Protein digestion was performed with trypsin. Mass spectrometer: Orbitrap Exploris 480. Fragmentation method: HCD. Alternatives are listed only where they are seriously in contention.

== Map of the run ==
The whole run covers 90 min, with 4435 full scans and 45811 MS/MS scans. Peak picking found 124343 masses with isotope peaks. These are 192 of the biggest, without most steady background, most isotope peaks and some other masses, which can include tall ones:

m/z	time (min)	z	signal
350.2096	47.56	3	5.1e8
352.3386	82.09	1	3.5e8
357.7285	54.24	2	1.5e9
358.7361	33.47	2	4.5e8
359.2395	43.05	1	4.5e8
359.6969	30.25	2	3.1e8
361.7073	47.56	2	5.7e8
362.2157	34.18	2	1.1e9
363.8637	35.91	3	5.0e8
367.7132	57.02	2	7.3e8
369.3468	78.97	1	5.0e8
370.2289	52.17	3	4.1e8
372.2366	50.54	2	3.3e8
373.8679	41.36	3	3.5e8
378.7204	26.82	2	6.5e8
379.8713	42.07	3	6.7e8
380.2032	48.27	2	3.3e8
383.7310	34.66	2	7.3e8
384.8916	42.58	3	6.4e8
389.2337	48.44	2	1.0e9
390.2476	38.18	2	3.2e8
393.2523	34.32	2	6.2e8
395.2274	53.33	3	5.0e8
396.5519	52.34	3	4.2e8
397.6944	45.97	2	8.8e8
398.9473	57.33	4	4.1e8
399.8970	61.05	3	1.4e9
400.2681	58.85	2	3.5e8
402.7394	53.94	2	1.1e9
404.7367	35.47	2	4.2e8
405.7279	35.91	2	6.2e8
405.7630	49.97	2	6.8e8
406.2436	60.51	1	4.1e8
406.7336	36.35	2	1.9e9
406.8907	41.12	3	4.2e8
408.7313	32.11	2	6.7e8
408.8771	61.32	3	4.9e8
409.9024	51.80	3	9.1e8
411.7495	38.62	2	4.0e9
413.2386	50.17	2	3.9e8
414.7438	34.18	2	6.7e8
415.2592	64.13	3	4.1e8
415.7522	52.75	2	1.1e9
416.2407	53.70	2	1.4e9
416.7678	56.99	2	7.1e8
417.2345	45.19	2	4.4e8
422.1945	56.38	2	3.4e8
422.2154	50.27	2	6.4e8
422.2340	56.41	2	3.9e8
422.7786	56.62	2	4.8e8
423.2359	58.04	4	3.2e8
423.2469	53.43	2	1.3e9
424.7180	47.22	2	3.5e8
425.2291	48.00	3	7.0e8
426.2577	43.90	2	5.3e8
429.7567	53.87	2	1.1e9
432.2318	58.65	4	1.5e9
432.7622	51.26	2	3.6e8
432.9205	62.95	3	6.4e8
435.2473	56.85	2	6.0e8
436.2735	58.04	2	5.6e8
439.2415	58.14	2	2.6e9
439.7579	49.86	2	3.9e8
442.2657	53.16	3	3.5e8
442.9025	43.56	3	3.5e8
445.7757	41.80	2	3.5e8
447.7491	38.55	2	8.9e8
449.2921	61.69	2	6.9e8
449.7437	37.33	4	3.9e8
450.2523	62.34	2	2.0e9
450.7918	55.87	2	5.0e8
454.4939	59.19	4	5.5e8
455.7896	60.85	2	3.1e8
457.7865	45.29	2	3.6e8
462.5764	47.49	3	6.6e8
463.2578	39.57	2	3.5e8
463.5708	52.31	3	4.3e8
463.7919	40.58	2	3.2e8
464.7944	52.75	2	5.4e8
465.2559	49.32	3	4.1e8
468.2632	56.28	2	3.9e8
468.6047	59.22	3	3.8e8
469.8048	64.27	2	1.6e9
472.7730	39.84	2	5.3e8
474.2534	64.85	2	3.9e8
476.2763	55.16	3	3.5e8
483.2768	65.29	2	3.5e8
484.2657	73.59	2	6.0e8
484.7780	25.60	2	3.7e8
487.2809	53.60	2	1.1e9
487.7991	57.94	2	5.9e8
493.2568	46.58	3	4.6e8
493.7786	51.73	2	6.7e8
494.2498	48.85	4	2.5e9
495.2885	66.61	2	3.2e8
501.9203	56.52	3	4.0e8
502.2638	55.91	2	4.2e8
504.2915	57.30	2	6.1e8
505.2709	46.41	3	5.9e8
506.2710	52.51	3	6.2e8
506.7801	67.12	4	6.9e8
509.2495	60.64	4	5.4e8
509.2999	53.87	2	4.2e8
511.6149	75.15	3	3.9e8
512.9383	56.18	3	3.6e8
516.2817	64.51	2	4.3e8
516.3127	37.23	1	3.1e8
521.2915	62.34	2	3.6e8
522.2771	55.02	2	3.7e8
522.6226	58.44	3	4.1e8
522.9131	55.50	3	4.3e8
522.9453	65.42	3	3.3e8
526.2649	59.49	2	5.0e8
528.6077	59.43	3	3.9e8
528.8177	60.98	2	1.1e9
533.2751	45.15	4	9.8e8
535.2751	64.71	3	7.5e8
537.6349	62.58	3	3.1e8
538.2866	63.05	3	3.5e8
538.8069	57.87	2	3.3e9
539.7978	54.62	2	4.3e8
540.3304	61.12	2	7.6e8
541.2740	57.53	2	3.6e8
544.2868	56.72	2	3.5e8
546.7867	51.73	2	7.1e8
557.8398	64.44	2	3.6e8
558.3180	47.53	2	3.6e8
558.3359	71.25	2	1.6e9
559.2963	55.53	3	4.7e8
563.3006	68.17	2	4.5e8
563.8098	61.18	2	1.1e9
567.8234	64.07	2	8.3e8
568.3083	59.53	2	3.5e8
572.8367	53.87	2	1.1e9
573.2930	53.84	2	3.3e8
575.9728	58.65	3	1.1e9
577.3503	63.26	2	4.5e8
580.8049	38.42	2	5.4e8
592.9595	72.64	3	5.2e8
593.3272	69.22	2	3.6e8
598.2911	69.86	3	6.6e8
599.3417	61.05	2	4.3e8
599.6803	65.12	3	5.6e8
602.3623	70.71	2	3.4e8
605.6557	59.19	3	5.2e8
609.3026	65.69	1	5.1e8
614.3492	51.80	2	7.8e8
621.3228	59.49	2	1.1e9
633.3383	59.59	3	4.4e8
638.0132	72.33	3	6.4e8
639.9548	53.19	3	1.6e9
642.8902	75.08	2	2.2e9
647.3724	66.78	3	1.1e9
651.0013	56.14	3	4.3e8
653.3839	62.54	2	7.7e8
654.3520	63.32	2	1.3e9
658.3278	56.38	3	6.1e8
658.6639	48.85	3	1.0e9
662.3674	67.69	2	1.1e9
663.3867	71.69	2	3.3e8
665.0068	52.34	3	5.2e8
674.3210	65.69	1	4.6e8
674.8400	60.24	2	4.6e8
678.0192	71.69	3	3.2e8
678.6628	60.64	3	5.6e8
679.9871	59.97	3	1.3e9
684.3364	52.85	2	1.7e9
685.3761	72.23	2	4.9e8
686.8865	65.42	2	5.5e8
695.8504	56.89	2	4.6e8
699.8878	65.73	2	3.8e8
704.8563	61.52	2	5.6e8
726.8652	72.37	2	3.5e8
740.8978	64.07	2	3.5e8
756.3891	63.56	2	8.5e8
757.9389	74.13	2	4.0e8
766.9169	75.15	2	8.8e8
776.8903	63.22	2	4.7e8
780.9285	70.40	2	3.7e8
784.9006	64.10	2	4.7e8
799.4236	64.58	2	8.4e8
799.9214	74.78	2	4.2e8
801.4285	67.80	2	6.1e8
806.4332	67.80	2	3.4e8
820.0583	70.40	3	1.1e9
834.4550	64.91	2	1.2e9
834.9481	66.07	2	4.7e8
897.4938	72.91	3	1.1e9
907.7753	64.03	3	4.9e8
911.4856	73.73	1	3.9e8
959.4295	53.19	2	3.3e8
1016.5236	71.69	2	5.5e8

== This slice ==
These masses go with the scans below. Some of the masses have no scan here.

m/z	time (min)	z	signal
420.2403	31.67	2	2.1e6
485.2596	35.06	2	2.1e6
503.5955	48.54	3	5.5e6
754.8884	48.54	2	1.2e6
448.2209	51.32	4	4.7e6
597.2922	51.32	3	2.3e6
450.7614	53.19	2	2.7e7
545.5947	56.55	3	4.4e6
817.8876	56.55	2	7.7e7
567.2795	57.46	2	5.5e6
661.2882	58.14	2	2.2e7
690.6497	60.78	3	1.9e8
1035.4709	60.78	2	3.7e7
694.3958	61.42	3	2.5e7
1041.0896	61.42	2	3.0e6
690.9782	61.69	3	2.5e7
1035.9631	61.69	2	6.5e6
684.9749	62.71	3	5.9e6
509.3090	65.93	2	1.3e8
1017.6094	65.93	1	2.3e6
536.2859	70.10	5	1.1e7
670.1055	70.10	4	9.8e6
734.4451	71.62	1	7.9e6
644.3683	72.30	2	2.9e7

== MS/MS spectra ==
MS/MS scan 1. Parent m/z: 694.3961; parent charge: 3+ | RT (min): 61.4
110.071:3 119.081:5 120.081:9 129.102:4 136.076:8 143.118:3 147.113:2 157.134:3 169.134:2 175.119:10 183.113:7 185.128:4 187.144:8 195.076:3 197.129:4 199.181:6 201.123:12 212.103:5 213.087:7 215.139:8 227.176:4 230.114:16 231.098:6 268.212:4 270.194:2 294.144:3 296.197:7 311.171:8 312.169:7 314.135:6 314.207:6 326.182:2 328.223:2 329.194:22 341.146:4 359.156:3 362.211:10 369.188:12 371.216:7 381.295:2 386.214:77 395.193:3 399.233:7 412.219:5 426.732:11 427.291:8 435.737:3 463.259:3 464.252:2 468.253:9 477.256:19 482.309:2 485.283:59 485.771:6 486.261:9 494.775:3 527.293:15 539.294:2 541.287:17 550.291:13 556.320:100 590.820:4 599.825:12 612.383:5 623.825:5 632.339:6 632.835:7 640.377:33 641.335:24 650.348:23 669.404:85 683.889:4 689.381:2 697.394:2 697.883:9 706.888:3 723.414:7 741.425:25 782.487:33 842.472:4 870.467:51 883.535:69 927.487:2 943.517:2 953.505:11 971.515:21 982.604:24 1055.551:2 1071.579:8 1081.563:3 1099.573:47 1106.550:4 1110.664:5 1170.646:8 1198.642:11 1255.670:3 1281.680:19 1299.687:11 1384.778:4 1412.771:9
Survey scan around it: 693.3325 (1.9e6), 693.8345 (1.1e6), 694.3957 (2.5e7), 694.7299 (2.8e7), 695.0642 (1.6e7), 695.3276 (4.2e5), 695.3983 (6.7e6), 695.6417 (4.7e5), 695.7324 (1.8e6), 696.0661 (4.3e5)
Fragment annotation: 175.119 y1 +R, 329.194 y3 +PG, 386.214 y4 +G, 485.283 y5 +V, 556.320 y6 +A, 669.404 y7 +I, 782.487 y8 +L, 883.535 y9 +T, 982.604 y10 +V, 1110.664 y11 +Q, 270.194 b2 +RI, 399.233 b3 +E, 527.293 b4 +Q, 640.377 b5 +L, 741.425 b6 +T, 371.216 b6(2+), 870.467 b7 +E, 435.737 b7(2+), 971.515 b8 +T, 486.261 b8(2+), 1099.573 b9 +Q, 550.291 b9(2+), 1198.642 b10 +V, 599.825 b10(2+), 1299.687 b11 +T, 650.348 b11(2+), 1412.771 b12 +L, 706.888 b12(2+), 312.169 y3-17, 369.188 y4-17, 468.253 y5-17, 539.294 y6-17, 723.414 b6-18, 362.211 b6-18(2+), 426.732 b7-18(2+), 953.505 b8-18, 477.256 b8-18(2+), 1081.563 b9-18, 541.287 b9-18(2+), 590.820 b10-18(2+), 1281.680 b11-18, 697.883 b12-18(2+), 612.383 a5, 842.472 a7, 943.517 a8, 1071.579 a9, 1170.646 a10, 1384.778 a12, 157.134 internal IA-28, 183.113 internal VT-18, 185.128 internal IA, 187.144 internal LT-28, 197.129 internal LT-18, 199.181 internal LI-28, 201.123 internal VT, 212.103 internal GPG, 213.087 internal TE-18, 215.139 internal LT, 227.176 internal LI, 230.114 internal TQ, 231.098 internal TE, 296.197 internal VTL-18, 311.171 internal VGPG, 314.207 internal VTL, 328.223 internal TLI, 341.146 internal ETQ-18, 359.156 internal ETQ, 427.291 internal VTLI
Interpretation: RIEQLTETQVTLIAVGPGR (0.99)

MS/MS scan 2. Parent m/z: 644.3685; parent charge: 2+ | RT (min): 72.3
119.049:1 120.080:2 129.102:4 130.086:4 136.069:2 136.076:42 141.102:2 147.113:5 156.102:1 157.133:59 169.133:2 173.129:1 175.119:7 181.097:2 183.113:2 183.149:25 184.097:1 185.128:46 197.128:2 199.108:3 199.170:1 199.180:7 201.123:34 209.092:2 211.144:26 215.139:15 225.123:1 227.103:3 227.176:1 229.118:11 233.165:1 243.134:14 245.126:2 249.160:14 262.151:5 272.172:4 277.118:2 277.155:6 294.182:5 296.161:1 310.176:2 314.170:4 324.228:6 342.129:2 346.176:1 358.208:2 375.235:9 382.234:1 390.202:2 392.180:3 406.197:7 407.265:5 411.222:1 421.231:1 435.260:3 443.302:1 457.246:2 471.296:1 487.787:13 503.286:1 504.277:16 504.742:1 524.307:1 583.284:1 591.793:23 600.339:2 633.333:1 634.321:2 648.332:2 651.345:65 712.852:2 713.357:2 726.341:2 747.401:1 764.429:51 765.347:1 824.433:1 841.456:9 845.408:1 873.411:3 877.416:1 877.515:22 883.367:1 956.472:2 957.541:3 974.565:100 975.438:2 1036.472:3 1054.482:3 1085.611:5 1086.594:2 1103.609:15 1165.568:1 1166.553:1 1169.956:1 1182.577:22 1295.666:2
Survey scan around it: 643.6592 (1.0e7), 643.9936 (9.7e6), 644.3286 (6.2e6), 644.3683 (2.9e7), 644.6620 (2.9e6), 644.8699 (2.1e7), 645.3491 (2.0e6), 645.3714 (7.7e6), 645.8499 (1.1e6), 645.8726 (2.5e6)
Fragment annotation: 175.119 y1 +R, 262.151 y2 +S, 375.235 y3 +L, 504.277 y4 +E, 651.345 y5 +F, 764.429 y6 +I, 877.515 y7 +L, 974.565 y8 +P, 487.787 y8(2+), 1103.609 y9 +E, 185.128 b2 +AL, 314.170 b3 +E, 411.222 b4 +P, 524.307 b5 +L, 245.126 y2-17, 358.208 y3-17, 633.333 y5-18, 634.321 y5-17, 747.401 y6-17, 957.541 y8-17, 600.339 y10-17(2+), 296.161 b3-18, 157.133 a2, 173.129 internal LS-28, 183.113 internal LS-18, 183.149 internal PL-28, 199.108 internal EP-28, 199.180 internal LI-28, 201.123 internal LS, 209.092 internal EP-18, 211.144 internal PL, 215.139 internal LE-28, 225.123 internal LE-18, 227.103 internal EP, 227.176 internal LI, 243.134 internal LE, 277.118 internal FE, 324.228 internal PLI, 390.202 internal IFE, 471.296 internal PLIF, 503.286 internal LIFE, 120.080 Imm-F
Interpretation: ALEPLIFELSR (0.99)
Apparently also in the isolation window: DLYIEIPEDIRDFYK/3 at m/z 643.66, with 147.113 y1, 229.118 b2, 310.176 y2, 392.180 b3, 457.246 y3, 841.456 y6, 1182.577 y9, 1295.666 y10

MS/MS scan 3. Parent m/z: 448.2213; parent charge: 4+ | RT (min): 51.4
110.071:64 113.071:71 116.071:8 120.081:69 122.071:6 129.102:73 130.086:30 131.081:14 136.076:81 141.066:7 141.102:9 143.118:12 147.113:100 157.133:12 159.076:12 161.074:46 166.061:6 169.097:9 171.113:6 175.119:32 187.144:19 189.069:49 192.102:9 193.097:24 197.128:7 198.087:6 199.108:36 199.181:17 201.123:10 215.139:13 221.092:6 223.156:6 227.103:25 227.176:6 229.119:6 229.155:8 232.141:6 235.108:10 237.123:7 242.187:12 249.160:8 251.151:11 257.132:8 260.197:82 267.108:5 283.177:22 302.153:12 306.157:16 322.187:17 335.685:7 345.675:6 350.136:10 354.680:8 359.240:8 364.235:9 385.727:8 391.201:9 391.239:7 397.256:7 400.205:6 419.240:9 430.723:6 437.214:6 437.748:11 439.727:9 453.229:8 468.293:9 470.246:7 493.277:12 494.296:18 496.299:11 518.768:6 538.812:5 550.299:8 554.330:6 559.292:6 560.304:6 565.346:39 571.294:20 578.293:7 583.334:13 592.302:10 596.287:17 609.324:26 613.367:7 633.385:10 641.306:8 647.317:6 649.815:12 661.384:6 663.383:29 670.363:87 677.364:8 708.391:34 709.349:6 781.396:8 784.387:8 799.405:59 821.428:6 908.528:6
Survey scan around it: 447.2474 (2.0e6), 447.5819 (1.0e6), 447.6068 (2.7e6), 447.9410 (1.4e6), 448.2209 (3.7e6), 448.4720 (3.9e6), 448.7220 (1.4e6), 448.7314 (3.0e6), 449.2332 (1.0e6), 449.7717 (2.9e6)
Fragment annotation: 175.119 y1 +R, 232.141 y2 +G, 470.246 y4 +TH, 571.294 y5 +T, 354.680 y6(2+) +H, 518.768 y9(2+) +NTI, 592.302 y10(2+) +F, 649.815 y11(2+) +D, 159.076 b2 +AS, 345.675 y6-18(2+), 641.306 y11-17(2+), 141.066 b2-18, 198.087 b3-18, 131.081 a2, 110.071 Imm-H, 120.081 Imm-F, 136.076 Imm-Y
Interpretation: ASGYLDFNTIHTTHGR (0.99)

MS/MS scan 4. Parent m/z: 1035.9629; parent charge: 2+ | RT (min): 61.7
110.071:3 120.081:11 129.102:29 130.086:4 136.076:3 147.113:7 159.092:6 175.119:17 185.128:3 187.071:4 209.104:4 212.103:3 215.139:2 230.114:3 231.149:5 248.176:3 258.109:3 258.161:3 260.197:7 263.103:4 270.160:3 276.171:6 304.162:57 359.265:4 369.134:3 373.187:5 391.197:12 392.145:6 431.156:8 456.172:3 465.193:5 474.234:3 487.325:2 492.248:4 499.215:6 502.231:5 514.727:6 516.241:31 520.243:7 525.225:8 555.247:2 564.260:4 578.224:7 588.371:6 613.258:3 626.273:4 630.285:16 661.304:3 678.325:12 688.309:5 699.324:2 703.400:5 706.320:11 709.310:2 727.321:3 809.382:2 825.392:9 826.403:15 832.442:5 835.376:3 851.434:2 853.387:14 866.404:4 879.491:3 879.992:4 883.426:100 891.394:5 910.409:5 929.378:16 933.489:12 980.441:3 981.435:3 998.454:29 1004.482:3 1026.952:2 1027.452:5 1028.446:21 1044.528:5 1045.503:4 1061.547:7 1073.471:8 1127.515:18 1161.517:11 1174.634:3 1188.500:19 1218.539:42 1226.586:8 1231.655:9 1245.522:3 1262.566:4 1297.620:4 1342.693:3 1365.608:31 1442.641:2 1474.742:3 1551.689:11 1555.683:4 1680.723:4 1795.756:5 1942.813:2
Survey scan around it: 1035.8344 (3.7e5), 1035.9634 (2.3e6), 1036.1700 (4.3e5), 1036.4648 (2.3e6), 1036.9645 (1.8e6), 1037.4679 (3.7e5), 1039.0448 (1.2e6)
Fragment annotation: 175.119 y1 +R, 304.162 y2 +E, 516.241 y4 +PD, 630.285 y5 +N, 826.403 y7 +PV, 883.426 y8 +G, 998.454 y9 +N[Deamidated], 1161.517 y10 +Y, 1218.539 y11 +G, 1365.608 y12 +F, 1551.689 y13 +W, 1680.723 y14 +E, 1795.756 y15 +D, 1942.813 y16 +F, 276.171 b2 +KF, 391.197 b3 +D, 520.243 b4 +E, 706.320 b5 +W, 853.387 b6 +F, 910.409 b7 +G, 1073.471 b8 +Y, 1188.500 b9 +N[Deamidated], 1245.522 b10 +G, 1555.683 b13 +PVN, 499.215 y4-17, 613.258 y5-17, 809.382 y7-17, 866.404 y8-17, 980.441 y9-18, 981.435 y9-17, 258.161 b2-18, 373.187 b3-18, 502.231 b4-18, 688.309 b5-18, 835.376 b6-18, 248.176 a2, 492.248 a4, 678.325 a5, 825.392 a6, 1026.952 precursor-18(2+), 1027.452 precursor-17(2+), 212.103 internal NP, 263.103 internal FD, 392.145 internal FDE, 431.156 internal DEW, 456.172 internal NPDE, 578.224 internal FDEW, 120.081 Imm-F, 136.076 Imm-Y, 159.092 Imm-W
Interpretation: KFDEWFGYN[Deamidated]GPVNPDER (0.99)

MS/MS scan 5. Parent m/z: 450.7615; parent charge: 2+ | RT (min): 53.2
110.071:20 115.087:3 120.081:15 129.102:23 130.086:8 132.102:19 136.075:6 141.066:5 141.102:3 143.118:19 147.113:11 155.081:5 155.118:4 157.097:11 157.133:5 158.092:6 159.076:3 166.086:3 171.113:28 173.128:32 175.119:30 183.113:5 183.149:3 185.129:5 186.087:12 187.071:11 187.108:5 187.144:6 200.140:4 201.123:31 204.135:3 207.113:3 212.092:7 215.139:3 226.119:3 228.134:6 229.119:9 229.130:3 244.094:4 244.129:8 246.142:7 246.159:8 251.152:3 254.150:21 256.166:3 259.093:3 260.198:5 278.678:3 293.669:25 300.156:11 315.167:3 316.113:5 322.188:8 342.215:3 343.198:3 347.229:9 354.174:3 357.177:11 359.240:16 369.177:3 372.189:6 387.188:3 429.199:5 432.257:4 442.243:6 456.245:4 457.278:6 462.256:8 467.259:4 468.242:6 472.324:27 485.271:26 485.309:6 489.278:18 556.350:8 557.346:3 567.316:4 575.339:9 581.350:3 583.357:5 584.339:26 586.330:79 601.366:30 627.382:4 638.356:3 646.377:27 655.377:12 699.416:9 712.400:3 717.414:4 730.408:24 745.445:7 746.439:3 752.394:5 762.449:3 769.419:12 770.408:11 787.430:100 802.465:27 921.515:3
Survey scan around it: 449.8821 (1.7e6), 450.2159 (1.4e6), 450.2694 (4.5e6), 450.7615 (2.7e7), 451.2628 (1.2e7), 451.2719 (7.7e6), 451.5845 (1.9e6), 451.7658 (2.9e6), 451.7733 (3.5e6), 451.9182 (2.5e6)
Fragment annotation: 175.119 y1 +R, 246.159 y2 +A, 359.240 y3 +L, 472.324 y4 +L, 601.366 y5 +E, 730.408 y6 +E, 787.430 y7 +G, 171.113 b2 +LG, 300.156 b3 +E, 429.199 b4 +E, 158.092 y1-17, 229.130 y2-17, 342.215 y3-17, 583.357 y5-18, 584.339 y5-17, 712.400 y6-18, 769.419 y7-18, 770.408 y7-17, 143.118 a2, 442.243 precursor-17(2+), 316.113 internal GEE
Interpretation: LGEELLAR (0.99)

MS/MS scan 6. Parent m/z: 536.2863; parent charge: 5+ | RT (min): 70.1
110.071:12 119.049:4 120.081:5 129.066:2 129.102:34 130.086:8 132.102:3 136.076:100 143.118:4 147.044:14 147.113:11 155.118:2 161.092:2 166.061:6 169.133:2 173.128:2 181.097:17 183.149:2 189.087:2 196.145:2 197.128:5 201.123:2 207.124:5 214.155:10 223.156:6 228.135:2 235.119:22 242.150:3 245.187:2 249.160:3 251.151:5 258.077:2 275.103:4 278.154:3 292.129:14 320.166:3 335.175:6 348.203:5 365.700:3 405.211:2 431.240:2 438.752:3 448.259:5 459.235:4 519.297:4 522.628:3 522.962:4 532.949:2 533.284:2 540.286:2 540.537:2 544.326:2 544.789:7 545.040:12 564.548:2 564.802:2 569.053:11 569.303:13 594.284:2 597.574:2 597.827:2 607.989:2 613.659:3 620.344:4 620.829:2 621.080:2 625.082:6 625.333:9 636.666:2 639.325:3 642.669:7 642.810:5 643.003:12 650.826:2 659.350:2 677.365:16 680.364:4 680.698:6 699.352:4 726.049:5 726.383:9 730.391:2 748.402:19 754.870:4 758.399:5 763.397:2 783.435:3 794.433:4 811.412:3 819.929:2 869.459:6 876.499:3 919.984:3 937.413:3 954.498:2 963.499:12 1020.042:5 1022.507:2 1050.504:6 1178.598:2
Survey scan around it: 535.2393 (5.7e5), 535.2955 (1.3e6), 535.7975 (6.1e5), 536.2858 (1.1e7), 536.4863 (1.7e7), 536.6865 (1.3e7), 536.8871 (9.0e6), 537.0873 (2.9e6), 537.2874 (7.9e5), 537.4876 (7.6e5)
Fragment annotation: 147.113 y1 +K, 278.154 y2 +M, 335.175 y3 +G, 448.259 y4 +L, 519.297 y5 +A, 620.344 y6 +T, 677.365 y7 +G, 748.402 y8 +A, 876.499 y9 +K, 438.752 y9(2+), 783.435 y15(2+), 522.628 y15(3+), 869.459 y17(2+) +GD, 919.984 y18(2+) +T, 613.659 y18(3+), 963.499 y19(2+) +S, 642.669 y19(3+), 1020.042 y20(2+) +I, 680.364 y20(3+), 726.049 y21(3+) +H, 758.399 y22(3+) +P, 292.129 b2 +YQ, 405.211 b3 +I, 639.325 b5 +PH, 320.166 b5(2+), 129.102 y1-18, 130.086 y1-17, 659.350 y7-18, 730.391 y8-18, 365.700 y8-18(2+), 954.498 y19-18(2+), 275.103 b2-17, 129.066 internal AG, 161.092 internal ST-28, 173.128 internal IS-28, 189.087 internal ST, 201.123 internal IS, 207.124 internal PH-28, 214.155 internal QI-28, 223.156 internal HI-28, 235.119 internal PH, 242.150 internal QI, 251.151 internal HI, 348.203 internal IPH, 110.071 Imm-H, 120.081 Imm-F, 136.076 Imm-Y, 522.962 y15(3+) iso1, 643.003 y19(3+) iso1, 680.698 y20(3+) iso1, 726.383 y21(3+) iso1
Interpretation: YQIPHISTGDMFRAAIKAGTALGMK (0.99)

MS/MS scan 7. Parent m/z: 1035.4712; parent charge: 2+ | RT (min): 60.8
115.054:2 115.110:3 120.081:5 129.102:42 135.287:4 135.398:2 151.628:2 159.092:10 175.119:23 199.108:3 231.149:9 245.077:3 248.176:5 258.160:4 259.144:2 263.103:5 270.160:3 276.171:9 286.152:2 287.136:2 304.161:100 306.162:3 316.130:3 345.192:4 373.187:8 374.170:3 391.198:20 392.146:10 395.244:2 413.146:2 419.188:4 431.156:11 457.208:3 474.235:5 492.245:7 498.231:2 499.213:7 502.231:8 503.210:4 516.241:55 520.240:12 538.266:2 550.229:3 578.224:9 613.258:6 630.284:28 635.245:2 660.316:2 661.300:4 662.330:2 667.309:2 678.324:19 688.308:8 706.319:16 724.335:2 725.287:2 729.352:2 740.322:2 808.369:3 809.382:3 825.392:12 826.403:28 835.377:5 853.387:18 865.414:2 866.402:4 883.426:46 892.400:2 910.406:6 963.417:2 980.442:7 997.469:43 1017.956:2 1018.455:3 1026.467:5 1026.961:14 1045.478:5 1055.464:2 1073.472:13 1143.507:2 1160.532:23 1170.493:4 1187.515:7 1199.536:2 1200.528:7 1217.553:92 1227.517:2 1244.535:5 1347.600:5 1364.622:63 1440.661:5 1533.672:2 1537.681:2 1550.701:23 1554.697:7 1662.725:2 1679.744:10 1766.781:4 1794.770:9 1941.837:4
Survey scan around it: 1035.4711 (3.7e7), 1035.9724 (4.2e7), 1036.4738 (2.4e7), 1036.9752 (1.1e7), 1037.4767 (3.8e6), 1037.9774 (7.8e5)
Against scan 4, the neutral mass is about 0.98 Da lighter. Shared peaks include scan 4's b7, b8, y1, y2, y4, y5, y7 and y8. Shifted by that mass: that scan's b9 to 1187.515, b10 to 1244.535, b13 to 1554.697, y9 to 997.469, y10 to 1160.532.
Fragment annotation: 175.119 y1 +R, 304.161 y2 +E, 419.188 y3 +D, 516.241 y4 +P, 630.284 y5 +N, 729.352 y6 +V, 826.403 y7 +P, 883.426 y8 +G, 997.469 y9 +N, 1160.532 y10 +Y, 1217.553 y11 +G, 1364.622 y12 +F, 1550.701 y13 +W, 1679.744 y14 +E, 1794.770 y15 +D, 1941.837 y16 +F, 276.171 b2 +KF, 391.198 b3 +D, 520.240 b4 +E, 706.319 b5 +W, 853.387 b6 +F, 910.406 b7 +G, 1073.472 b8 +Y, 1187.515 b9 +N, 1244.535 b10 +G, 1440.661 b12 +PV, 1554.697 b13 +N, 1766.781 b15 +PD, 286.152 y2-18, 287.136 y2-17, 498.231 y4-18, 499.213 y4-17, 613.258 y5-17, 809.382 y7-17, 865.414 y8-18, 866.402 y8-17, 980.442 y9-17, 1143.507 y10-17, 1199.536 y11-18, 1200.528 y11-17, 1347.600 y12-17, 1533.672 y13-17, 1662.725 y14-17, 258.160 b2-18, 259.144 b2-17, 373.187 b3-18, 374.170 b3-17, 502.231 b4-18, 503.210 b4-17, 688.308 b5-18, 835.377 b6-18, 892.400 b7-18, 1055.464 b8-18, 1170.493 b9-17, 1227.517 b10-17, 1537.681 b13-17, 248.176 a2, 492.245 a4, 678.324 a5, 825.392 a6, 1045.478 a8, 1026.467 precursor-18(2+), 1026.961 precursor-17(2+), 245.077 internal DE, 263.103 internal FD, 316.130 internal EW, 392.146 internal FDE, 413.146 internal DEW-18, 431.156 internal DEW, 578.224 internal FDEW, 120.081 Imm-F, 159.092 Imm-W
Interpretation: KFDEWFGYNGPVNPDER (0.99)

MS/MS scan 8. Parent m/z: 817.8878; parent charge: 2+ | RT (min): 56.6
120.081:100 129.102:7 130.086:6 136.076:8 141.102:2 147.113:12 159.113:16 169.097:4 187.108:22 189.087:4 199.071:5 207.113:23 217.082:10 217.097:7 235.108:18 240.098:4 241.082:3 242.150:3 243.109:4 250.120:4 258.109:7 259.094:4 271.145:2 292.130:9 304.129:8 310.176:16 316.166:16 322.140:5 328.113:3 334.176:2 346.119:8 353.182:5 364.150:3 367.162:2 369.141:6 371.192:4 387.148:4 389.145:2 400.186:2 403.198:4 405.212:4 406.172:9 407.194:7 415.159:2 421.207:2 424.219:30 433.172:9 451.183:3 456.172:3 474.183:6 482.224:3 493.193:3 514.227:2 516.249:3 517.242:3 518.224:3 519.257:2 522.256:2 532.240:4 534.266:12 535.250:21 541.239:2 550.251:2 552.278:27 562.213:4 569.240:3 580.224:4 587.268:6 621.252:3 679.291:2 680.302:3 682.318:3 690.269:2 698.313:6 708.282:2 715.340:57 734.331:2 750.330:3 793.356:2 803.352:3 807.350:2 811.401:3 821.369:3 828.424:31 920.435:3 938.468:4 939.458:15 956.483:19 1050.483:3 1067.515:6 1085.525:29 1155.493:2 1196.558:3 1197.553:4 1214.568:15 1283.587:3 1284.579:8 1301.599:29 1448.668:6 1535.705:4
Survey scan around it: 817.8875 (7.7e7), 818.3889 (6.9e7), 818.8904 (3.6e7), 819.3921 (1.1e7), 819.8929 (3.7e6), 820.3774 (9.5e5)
Fragment annotation: 147.113 y1 +K, 310.176 y2 +Y, 424.219 y3 +N, 552.278 y4 +Q, 715.340 y5 +Y, 828.424 y6 +L, 956.483 y7 +Q, 1085.525 y8 +E, 1214.568 y9 +E, 1301.599 y10 +S, 1448.668 y11 +F, 1535.705 y12 +S, 187.108 b2 +VS, 334.176 b3 +F, 421.207 b4 +S, 550.251 b5 +E, 679.291 b6 +E, 807.350 b7 +Q, 920.435 b8 +L, 129.102 y1-18, 130.086 y1-17, 407.194 y3-17, 535.250 y4-17, 698.313 y5-17, 811.401 y6-17, 939.458 y7-17, 1067.515 y8-18, 534.266 y8-18(2+), 1196.558 y9-18, 1283.587 y10-18, 1284.579 y10-17, 169.097 b2-18, 316.166 b3-18, 403.198 b4-18, 532.240 b5-18, 159.113 a2, 522.256 a5, 189.087 internal SE-28, 199.071 internal SE-18, 207.113 internal SF-28, 217.082 internal SE, 217.097 internal SF-18, 235.108 internal SF, 240.098 internal EQ-18, 241.082 internal EE-18, 242.150 internal QL, 243.109 internal QN, 258.109 internal EQ, 259.094 internal EE, 292.130 internal YQ, 304.129 internal SFS-18, 322.140 internal SFS, 353.182 internal EQL-18, 364.150 internal FSE, 369.141 internal EEQ-18, 371.192 internal EQL, 387.148 internal EEQ, 405.212 internal QLY, 406.172 internal YQN, 451.183 internal SFSE, 474.183 internal SEEQ, 493.193 internal FSEE, 519.257 internal LYQN, 120.081 Imm-F, 136.076 Imm-Y, 1197.553 y9-18 iso1
Interpretation: VSFSEEQLYQNYK (0.99)

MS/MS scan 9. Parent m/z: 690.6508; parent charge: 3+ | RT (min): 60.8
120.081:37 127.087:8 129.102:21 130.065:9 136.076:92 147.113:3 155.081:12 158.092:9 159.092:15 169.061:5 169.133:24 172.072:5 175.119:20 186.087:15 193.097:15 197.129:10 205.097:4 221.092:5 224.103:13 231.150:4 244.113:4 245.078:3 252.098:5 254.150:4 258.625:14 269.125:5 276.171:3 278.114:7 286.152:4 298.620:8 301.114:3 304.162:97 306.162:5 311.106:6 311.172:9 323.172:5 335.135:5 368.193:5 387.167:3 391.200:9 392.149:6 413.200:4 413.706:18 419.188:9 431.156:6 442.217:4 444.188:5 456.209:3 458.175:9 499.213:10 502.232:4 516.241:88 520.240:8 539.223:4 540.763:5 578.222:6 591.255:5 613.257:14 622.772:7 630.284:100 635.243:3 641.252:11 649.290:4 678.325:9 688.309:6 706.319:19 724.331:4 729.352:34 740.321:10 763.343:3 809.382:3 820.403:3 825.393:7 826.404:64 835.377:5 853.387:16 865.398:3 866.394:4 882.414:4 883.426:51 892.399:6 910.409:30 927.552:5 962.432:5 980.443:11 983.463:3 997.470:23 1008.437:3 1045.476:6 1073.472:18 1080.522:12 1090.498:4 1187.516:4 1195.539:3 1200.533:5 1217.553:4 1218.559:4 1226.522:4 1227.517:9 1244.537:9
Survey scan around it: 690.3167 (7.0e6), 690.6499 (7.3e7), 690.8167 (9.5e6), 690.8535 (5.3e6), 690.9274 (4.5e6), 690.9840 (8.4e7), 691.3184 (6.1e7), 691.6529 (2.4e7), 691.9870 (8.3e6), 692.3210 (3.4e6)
The same neutral mass as scan 7, in a different charge state and at about the same time. The peaks in common include that scan's y3, y4, y5, y6, y7, y8, y9 and y11.
Fragment annotation: 175.119 y1 +R, 304.162 y2 +E, 419.188 y3 +D, 516.241 y4 +P, 258.625 y4(2+), 630.284 y5 +N, 729.352 y6 +V, 826.404 y7 +P, 413.706 y7(2+), 883.426 y8 +G, 442.217 y8(2+), 997.470 y9 +N, 1217.553 y11 +GY, 276.171 b2 +KF, 391.200 b3 +D, 520.240 b4 +E, 706.319 b5 +W, 853.387 b6 +F, 910.409 b7 +G, 1073.472 b8 +Y, 1187.516 b9 +N, 1244.537 b10 +G, 622.772 b10(2+), 158.092 y1-17, 286.152 y2-18, 499.213 y4-17, 613.257 y5-17, 809.382 y7-17, 866.394 y8-17, 980.443 y9-17, 1200.533 y11-17, 502.232 b4-18, 688.309 b5-18, 835.377 b6-18, 892.399 b7-18, 1226.522 b10-18, 1227.517 b10-17, 678.325 a5, 825.393 a6, 882.414 a7, 1045.476 a8, 127.087 internal GP-28, 155.081 internal GP, 169.133 internal PV-28, 172.072 internal NG, 193.097 internal GY-28, 197.129 internal PV, 205.097 internal FG, 221.092 internal GY, 245.078 internal DE, 254.150 internal GPV, 269.125 internal NGP, 278.114 internal YN, 311.172 internal PVN, 335.135 internal GYN, 368.193 internal NGPV, 431.156 internal DEW, 578.222 internal FDEW, 120.081 Imm-F, 136.076 Imm-Y, 159.092 Imm-W, 1218.559 y11 iso1
Interpretation: KFDEWFGYNGPVNPDER (0.99)

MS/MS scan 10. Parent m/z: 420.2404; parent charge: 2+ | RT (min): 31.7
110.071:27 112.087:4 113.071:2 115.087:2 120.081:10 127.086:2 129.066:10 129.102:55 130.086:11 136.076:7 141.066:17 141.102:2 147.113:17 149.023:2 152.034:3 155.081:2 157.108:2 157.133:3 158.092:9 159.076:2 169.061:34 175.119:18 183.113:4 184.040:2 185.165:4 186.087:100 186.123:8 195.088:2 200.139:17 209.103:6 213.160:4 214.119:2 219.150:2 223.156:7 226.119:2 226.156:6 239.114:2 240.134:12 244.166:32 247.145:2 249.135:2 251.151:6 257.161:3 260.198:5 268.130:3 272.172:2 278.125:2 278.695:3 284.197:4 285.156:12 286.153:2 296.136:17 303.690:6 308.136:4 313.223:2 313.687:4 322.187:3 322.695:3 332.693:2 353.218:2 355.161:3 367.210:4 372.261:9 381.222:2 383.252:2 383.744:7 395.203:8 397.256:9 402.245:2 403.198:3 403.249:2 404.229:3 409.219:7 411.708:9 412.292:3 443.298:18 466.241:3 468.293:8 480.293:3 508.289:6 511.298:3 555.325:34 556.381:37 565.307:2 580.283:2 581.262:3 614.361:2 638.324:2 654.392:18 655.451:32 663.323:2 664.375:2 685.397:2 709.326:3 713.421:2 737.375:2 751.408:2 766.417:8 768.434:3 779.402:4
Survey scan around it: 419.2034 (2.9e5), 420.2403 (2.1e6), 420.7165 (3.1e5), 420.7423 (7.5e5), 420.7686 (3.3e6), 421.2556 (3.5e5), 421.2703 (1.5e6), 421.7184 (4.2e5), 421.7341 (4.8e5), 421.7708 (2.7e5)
Fragment annotation: 147.113 y1 +K, 260.198 y2 +I, 397.256 y3 +H, 468.293 y4 +A, 555.325 y5 +S, 654.392 y6 +V, 768.434 y7 +N, 186.087 b2 +AN, 285.156 b3 +V, 580.283 b6 +SAH, 129.102 y1-18, 130.086 y1-17, 751.408 y7-17, 169.061 b2-17, 268.130 b3-17, 355.161 b4-17, 158.092 a2, 257.161 a3, 278.125 internal SAH-18, 296.136 internal SAH, 322.187 internal AHI, 395.203 internal VSAH, 409.219 internal SAHI, 110.071 Imm-H
Interpretation: ANVSAHIK (0.99)
Apparently also in the isolation window: GQVLAKPK/2 at m/z 420.77, with 244.166 y2, 372.261 y3, 443.298 y4, 556.381 y5, 655.451 y6

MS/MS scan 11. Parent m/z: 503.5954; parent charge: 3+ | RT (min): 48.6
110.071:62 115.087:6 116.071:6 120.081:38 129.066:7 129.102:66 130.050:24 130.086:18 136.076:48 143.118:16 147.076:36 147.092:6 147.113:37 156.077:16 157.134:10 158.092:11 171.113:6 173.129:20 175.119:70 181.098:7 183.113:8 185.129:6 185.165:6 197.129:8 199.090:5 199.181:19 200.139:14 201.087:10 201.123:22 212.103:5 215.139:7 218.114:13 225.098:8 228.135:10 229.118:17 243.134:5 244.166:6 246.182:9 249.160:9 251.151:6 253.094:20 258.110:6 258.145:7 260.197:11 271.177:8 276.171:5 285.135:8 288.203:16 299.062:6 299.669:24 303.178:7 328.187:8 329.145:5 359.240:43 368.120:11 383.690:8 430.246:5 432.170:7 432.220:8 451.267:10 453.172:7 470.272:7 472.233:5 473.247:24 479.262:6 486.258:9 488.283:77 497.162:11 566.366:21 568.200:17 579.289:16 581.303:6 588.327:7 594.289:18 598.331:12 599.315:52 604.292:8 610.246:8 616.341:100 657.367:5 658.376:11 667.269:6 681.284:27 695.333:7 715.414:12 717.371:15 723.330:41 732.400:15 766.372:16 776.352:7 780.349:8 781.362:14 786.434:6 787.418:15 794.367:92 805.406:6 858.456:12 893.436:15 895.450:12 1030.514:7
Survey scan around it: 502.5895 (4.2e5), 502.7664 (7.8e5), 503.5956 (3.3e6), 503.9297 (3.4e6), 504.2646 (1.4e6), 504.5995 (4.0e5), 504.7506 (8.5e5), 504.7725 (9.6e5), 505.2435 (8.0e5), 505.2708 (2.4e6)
Fragment annotation: 175.119 y1 +R, 288.203 y2 +I, 359.240 y3 +A, 488.283 y4 +E, 616.341 y5 +Q, 715.414 y6 +V, 1030.514 y9 +DEA, 479.262 b4, 594.289 b5 +D, 723.330 b6 +E, 794.367 b7 +A, 893.436 b8 +V, 158.092 y1-17, 271.177 y2-17, 470.272 y4-18, 598.331 y5-18, 599.315 y5-17, 299.669 y5-18(2+), 776.352 b7-18, 199.181 a2, 451.267 a4, 695.333 a6, 766.372 a7, 143.118 internal AV-28, 157.134 internal AI-28, 171.113 internal AV, 185.129 internal AI, 200.139 internal VQ-28, 201.087 internal EA, 201.123 internal ID-28, 225.098 internal DH-28, 228.135 internal VQ, 229.118 internal ID, 253.094 internal DH, 258.110 internal QE, 329.145 internal QEA, 368.120 internal DHD, 453.172 internal HDEA, 497.162 internal DHDE, 110.071 Imm-H
Interpretation: LIDHDEAVQEAIR (0.99)

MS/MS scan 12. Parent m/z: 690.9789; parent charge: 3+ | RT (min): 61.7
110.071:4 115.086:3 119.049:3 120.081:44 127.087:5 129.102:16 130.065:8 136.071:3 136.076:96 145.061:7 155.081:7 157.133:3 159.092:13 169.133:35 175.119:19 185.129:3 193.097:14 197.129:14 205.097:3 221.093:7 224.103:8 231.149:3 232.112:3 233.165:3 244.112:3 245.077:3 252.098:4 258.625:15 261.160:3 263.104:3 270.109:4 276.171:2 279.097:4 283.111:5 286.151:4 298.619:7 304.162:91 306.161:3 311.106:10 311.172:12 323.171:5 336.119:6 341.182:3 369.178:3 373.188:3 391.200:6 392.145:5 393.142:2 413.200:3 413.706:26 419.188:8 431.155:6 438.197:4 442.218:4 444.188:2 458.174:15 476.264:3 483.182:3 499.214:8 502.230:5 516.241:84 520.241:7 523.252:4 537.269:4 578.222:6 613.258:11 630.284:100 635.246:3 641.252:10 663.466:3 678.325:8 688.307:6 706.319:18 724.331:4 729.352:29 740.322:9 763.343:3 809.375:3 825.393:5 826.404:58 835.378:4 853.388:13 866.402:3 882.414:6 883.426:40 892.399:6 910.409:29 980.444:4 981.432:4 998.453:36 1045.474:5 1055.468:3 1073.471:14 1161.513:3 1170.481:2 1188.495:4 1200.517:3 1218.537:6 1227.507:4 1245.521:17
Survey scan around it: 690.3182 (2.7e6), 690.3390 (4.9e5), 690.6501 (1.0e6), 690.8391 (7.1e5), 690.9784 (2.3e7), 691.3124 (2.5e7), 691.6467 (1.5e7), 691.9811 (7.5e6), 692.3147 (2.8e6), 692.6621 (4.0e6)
The same neutral mass as scan 4, at another charge and at about the same time. The peaks in common include that scan's y2, y4, y5, y7, y8, y9, y10 and y11.
Fragment annotation: 175.119 y1 +R, 304.162 y2 +E, 419.188 y3 +D, 516.241 y4 +P, 258.625 y4(2+), 630.284 y5 +N, 729.352 y6 +V, 826.404 y7 +P, 413.706 y7(2+), 883.426 y8 +G, 442.218 y8(2+), 998.453 y9 +N[Deamidated], 1161.513 y10 +Y, 1218.537 y11 +G, 276.171 b2 +KF, 391.200 b3 +D, 520.241 b4 +E, 706.319 b5 +W, 853.388 b6 +F, 910.409 b7 +G, 1073.471 b8 +Y, 1188.495 b9 +N[Deamidated], 1245.521 b10 +G, 286.151 y2-18, 499.214 y4-17, 613.258 y5-17, 809.375 y7-17, 866.402 y8-17, 980.444 y9-18, 981.432 y9-17, 1200.517 y11-18, 373.188 b3-18, 502.230 b4-18, 688.307 b5-18, 835.378 b6-18, 892.399 b7-18, 1055.468 b8-18, 1170.481 b9-18, 1227.507 b10-18, 678.325 a5, 825.393 a6, 882.414 a7, 1045.474 a8, 127.087 internal GP-28, 155.081 internal GP, 169.133 internal PV-28, 193.097 internal GY-28, 197.129 internal PV, 205.097 internal FG, 221.093 internal GY, 245.077 internal DE, 263.104 internal FD, 270.109 internal N[Deamidated]GP, 279.097 internal YN[Deamidated], 311.172 internal PVN, 336.119 internal GYN[Deamidated], 369.178 internal N[Deamidated]GPV, 392.145 internal FDE, 393.142 internal GYN[Deamidated]G, 431.155 internal DEW, 523.252 internal PVNPD, 578.222 internal FDEW, 120.081 Imm-F, 136.076 Imm-Y, 159.092 Imm-W
Interpretation: KFDEWFGYN[Deamidated]GPVNPDER (0.99)

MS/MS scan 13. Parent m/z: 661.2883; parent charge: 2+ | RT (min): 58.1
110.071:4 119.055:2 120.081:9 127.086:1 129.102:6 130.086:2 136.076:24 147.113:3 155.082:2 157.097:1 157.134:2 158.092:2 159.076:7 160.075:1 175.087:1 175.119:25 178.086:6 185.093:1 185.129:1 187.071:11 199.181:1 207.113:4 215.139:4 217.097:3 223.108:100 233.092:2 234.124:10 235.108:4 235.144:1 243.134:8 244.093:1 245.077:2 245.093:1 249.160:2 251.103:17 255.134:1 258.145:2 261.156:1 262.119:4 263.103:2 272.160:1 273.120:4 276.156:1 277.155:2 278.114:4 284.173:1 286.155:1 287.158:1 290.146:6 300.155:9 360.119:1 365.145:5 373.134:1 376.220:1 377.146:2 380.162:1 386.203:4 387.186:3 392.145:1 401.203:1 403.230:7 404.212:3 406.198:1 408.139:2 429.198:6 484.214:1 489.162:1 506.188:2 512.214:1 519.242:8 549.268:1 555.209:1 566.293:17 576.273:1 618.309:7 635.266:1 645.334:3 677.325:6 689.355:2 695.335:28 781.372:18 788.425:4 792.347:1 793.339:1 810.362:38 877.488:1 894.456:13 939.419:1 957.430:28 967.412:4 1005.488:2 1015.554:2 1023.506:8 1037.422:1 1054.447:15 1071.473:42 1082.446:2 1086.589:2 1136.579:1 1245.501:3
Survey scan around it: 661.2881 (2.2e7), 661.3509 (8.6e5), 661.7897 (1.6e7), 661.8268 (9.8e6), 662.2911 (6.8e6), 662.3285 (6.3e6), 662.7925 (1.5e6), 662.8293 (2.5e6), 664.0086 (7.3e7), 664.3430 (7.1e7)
Fragment annotation: 175.119 y1 +R, 290.146 y2 +D, 403.230 y3 +I, 566.293 y4 +Y, 695.335 y5 +E, 810.362 y6 +D, 957.430 y7 +F, 1071.473 y8 +N, 251.103 b2 +SY, 365.145 b3 +N, 512.214 b4 +F, 158.092 y1-17, 273.120 y2-17, 386.203 y3-17, 549.268 y4-17, 677.325 y5-18, 792.347 y6-18, 793.339 y6-17, 939.419 y7-18, 1054.447 y8-17, 233.092 b2-18, 223.108 a2, 234.124 internal NF-28, 235.108 internal FD-28, 245.077 internal DE, 249.160 internal YI-28, 262.119 internal NF, 263.103 internal FD, 277.155 internal YI, 278.114 internal YN, 377.146 internal NFD, 392.145 internal FDE, 406.198 internal EYI, 408.139 internal DEY, 506.188 internal NFDE, 555.209 internal FDEY, 120.081 Imm-F, 136.076 Imm-Y
Interpretation: SYNFDEYIDR (0.99)

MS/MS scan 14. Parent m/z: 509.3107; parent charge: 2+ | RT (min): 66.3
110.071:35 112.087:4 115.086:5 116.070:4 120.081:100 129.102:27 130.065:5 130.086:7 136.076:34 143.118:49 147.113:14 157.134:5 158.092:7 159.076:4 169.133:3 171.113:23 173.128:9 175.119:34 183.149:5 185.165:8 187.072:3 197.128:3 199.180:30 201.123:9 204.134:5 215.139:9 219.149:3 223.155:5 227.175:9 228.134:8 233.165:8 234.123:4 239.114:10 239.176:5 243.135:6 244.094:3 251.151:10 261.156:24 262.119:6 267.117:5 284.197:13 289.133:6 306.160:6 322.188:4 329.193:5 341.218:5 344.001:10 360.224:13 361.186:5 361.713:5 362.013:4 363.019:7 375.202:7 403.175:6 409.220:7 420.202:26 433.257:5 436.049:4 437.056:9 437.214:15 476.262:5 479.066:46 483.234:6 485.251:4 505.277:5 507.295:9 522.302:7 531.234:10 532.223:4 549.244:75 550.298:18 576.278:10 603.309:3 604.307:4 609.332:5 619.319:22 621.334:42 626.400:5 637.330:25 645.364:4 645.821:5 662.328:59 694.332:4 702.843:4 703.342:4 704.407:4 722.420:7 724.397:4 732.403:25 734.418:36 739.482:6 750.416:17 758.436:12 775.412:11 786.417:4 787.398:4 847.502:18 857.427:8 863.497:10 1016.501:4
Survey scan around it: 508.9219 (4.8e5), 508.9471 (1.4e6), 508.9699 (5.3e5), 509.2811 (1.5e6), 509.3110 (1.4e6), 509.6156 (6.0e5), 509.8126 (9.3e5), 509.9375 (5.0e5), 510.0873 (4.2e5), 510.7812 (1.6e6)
Fragment annotation: 147.113 y1 +K, 204.134 y2 +G, 261.156 y3 +G, 360.224 y4 +V, 507.295 y5 +F, 621.334 y6 +N, 734.418 y7 +I, 847.502 y8 +L, 171.113 b2 +GL, 284.197 b3 +L, 129.102 y1-18, 130.086 y1-17, 604.307 y6-17, 143.118 a2, 341.218 internal LIN, 361.186 internal NFV, 375.202 internal INF, 120.081 Imm-F
Interpretation: GLLINFVGGK (0.99)

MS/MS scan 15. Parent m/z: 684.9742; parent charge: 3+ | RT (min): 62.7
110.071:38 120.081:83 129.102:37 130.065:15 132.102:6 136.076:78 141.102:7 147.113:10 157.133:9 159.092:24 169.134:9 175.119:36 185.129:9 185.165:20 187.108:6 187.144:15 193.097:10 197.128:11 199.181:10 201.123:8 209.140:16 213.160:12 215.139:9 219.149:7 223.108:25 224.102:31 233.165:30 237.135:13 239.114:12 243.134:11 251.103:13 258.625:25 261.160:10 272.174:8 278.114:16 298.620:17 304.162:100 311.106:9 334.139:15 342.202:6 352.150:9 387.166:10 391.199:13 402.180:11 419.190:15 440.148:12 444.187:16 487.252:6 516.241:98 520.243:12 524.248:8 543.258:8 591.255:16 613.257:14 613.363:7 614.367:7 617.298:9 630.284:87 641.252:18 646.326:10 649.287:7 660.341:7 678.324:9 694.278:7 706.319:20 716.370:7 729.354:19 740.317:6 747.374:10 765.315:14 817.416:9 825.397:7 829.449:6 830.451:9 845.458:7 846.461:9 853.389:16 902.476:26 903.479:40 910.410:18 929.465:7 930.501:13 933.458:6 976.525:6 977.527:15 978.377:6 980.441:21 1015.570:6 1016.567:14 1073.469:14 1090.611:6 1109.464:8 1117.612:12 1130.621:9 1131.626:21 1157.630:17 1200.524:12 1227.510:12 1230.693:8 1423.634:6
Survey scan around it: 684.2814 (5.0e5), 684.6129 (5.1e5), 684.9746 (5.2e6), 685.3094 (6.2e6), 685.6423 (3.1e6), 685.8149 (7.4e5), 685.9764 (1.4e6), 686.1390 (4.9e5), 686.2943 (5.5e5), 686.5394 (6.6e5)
Compared with scan 7, this peptide measures about 17.03 Da lighter. Recurring here: that scan's b7, b8, y1, y2, y3, y4, y5 and y6. Moved by the same mass: scan 7's b10 to 1227.510, b12 to 1423.634, y9 to 980.441, y11 to 1200.524.
Fragment annotation: 175.119 y1 +R, 304.162 y2 +E, 419.190 y3 +D, 516.241 y4 +P, 258.625 y4(2+), 630.284 y5 +N, 729.354 y6 +V, 980.441 y9 +N[Ammonia-loss]GP, 1200.524 y11 +GY, 391.199 b3 +KFD, 520.243 b4 +E, 706.319 b5 +W, 853.389 b6 +F, 910.410 b7 +G, 1073.469 b8 +Y, 1227.510 b10 +N[Ammonia-loss]G, 1423.634 b12 +PV, 613.257 y5-17, 678.324 a5, 825.397 a6, 169.134 internal PV-28, 197.128 internal PV, 120.081 Imm-F, 136.076 Imm-Y, 159.092 Imm-W
Interpretation: KFDEWFGYN[Ammonia-loss]GPVNPDER (0.70)

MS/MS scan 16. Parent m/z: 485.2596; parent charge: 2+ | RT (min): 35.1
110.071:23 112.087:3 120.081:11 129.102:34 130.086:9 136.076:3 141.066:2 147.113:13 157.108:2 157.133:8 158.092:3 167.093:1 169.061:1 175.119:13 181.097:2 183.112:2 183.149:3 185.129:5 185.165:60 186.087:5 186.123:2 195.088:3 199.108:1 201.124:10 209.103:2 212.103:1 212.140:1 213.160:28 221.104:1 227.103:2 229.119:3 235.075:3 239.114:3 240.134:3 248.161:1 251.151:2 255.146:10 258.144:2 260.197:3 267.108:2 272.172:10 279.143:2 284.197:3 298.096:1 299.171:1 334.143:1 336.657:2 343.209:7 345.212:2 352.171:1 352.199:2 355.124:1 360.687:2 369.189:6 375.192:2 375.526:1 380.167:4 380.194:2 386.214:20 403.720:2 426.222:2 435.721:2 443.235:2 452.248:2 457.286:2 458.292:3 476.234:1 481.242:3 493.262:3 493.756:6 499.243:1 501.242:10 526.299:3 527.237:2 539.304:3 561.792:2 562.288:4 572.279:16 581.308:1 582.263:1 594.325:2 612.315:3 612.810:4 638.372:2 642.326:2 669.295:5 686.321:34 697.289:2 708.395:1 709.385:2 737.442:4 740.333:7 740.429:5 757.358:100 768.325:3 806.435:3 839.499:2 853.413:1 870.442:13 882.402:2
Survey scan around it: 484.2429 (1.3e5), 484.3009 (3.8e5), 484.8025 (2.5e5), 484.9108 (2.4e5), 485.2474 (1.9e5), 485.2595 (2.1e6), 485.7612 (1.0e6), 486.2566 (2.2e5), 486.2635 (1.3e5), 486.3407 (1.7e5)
Fragment annotation: 175.119 y1 +R, 272.172 y2 +P, 386.214 y3 +N, 501.242 y4 +D, 572.279 y5 +A, 686.321 y6 +N, 757.358 y7 +A, 870.442 y8 +L, 435.721 y8(2+), 213.160 b2 +VL, 284.197 b3 +A, 157.108 y1-18, 158.092 y1-17, 255.146 y2-17, 369.189 y3-17, 669.295 y6-17, 740.333 y7-17, 853.413 y8-17, 452.248 b5-17, 185.165 a2, 157.133 internal LA-28, 185.129 internal LA, 186.087 internal AN, 212.103 internal NP, 299.171 internal LAN, 112.087 Imm-R-17
Interpretation: VLANADNPR (0.99)

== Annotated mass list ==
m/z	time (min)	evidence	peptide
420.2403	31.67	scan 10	ANVSAHIK
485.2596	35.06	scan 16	VLANADNPR
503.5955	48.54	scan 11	LIDHDEAVQEAIR
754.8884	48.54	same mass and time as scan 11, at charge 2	LIDHDEAVQEAIR
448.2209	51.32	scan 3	ASGYLDFNTIHTTHGR
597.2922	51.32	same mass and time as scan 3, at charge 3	ASGYLDFNTIHTTHGR
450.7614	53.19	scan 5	LGEELLAR
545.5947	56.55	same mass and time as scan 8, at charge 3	VSFSEEQLYQNYK
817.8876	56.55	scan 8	VSFSEEQLYQNYK
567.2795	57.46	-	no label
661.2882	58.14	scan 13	SYNFDEYIDR
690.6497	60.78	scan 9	KFDEWFGYNGPVNPDER
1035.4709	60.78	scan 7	KFDEWFGYNGPVNPDER
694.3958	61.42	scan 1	RIEQLTETQVTLIAVGPGR
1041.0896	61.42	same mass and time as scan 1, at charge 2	RIEQLTETQVTLIAVGPGR
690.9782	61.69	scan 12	KFDEWFGYN[Deamidated]GPVNPDER
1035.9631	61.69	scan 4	KFDEWFGYN[Deamidated]GPVNPDER
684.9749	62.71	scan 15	KFDEWFGYN[Ammonia-loss]GPVNPDER (uncertain)
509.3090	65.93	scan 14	GLLINFVGGK
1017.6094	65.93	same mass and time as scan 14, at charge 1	GLLINFVGGK
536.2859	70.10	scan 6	YQIPHISTGDMFRAAIKAGTALGMK
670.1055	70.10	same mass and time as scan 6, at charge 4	YQIPHISTGDMFRAAIKAGTALGMK
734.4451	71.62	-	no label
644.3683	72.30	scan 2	ALEPLIFELSR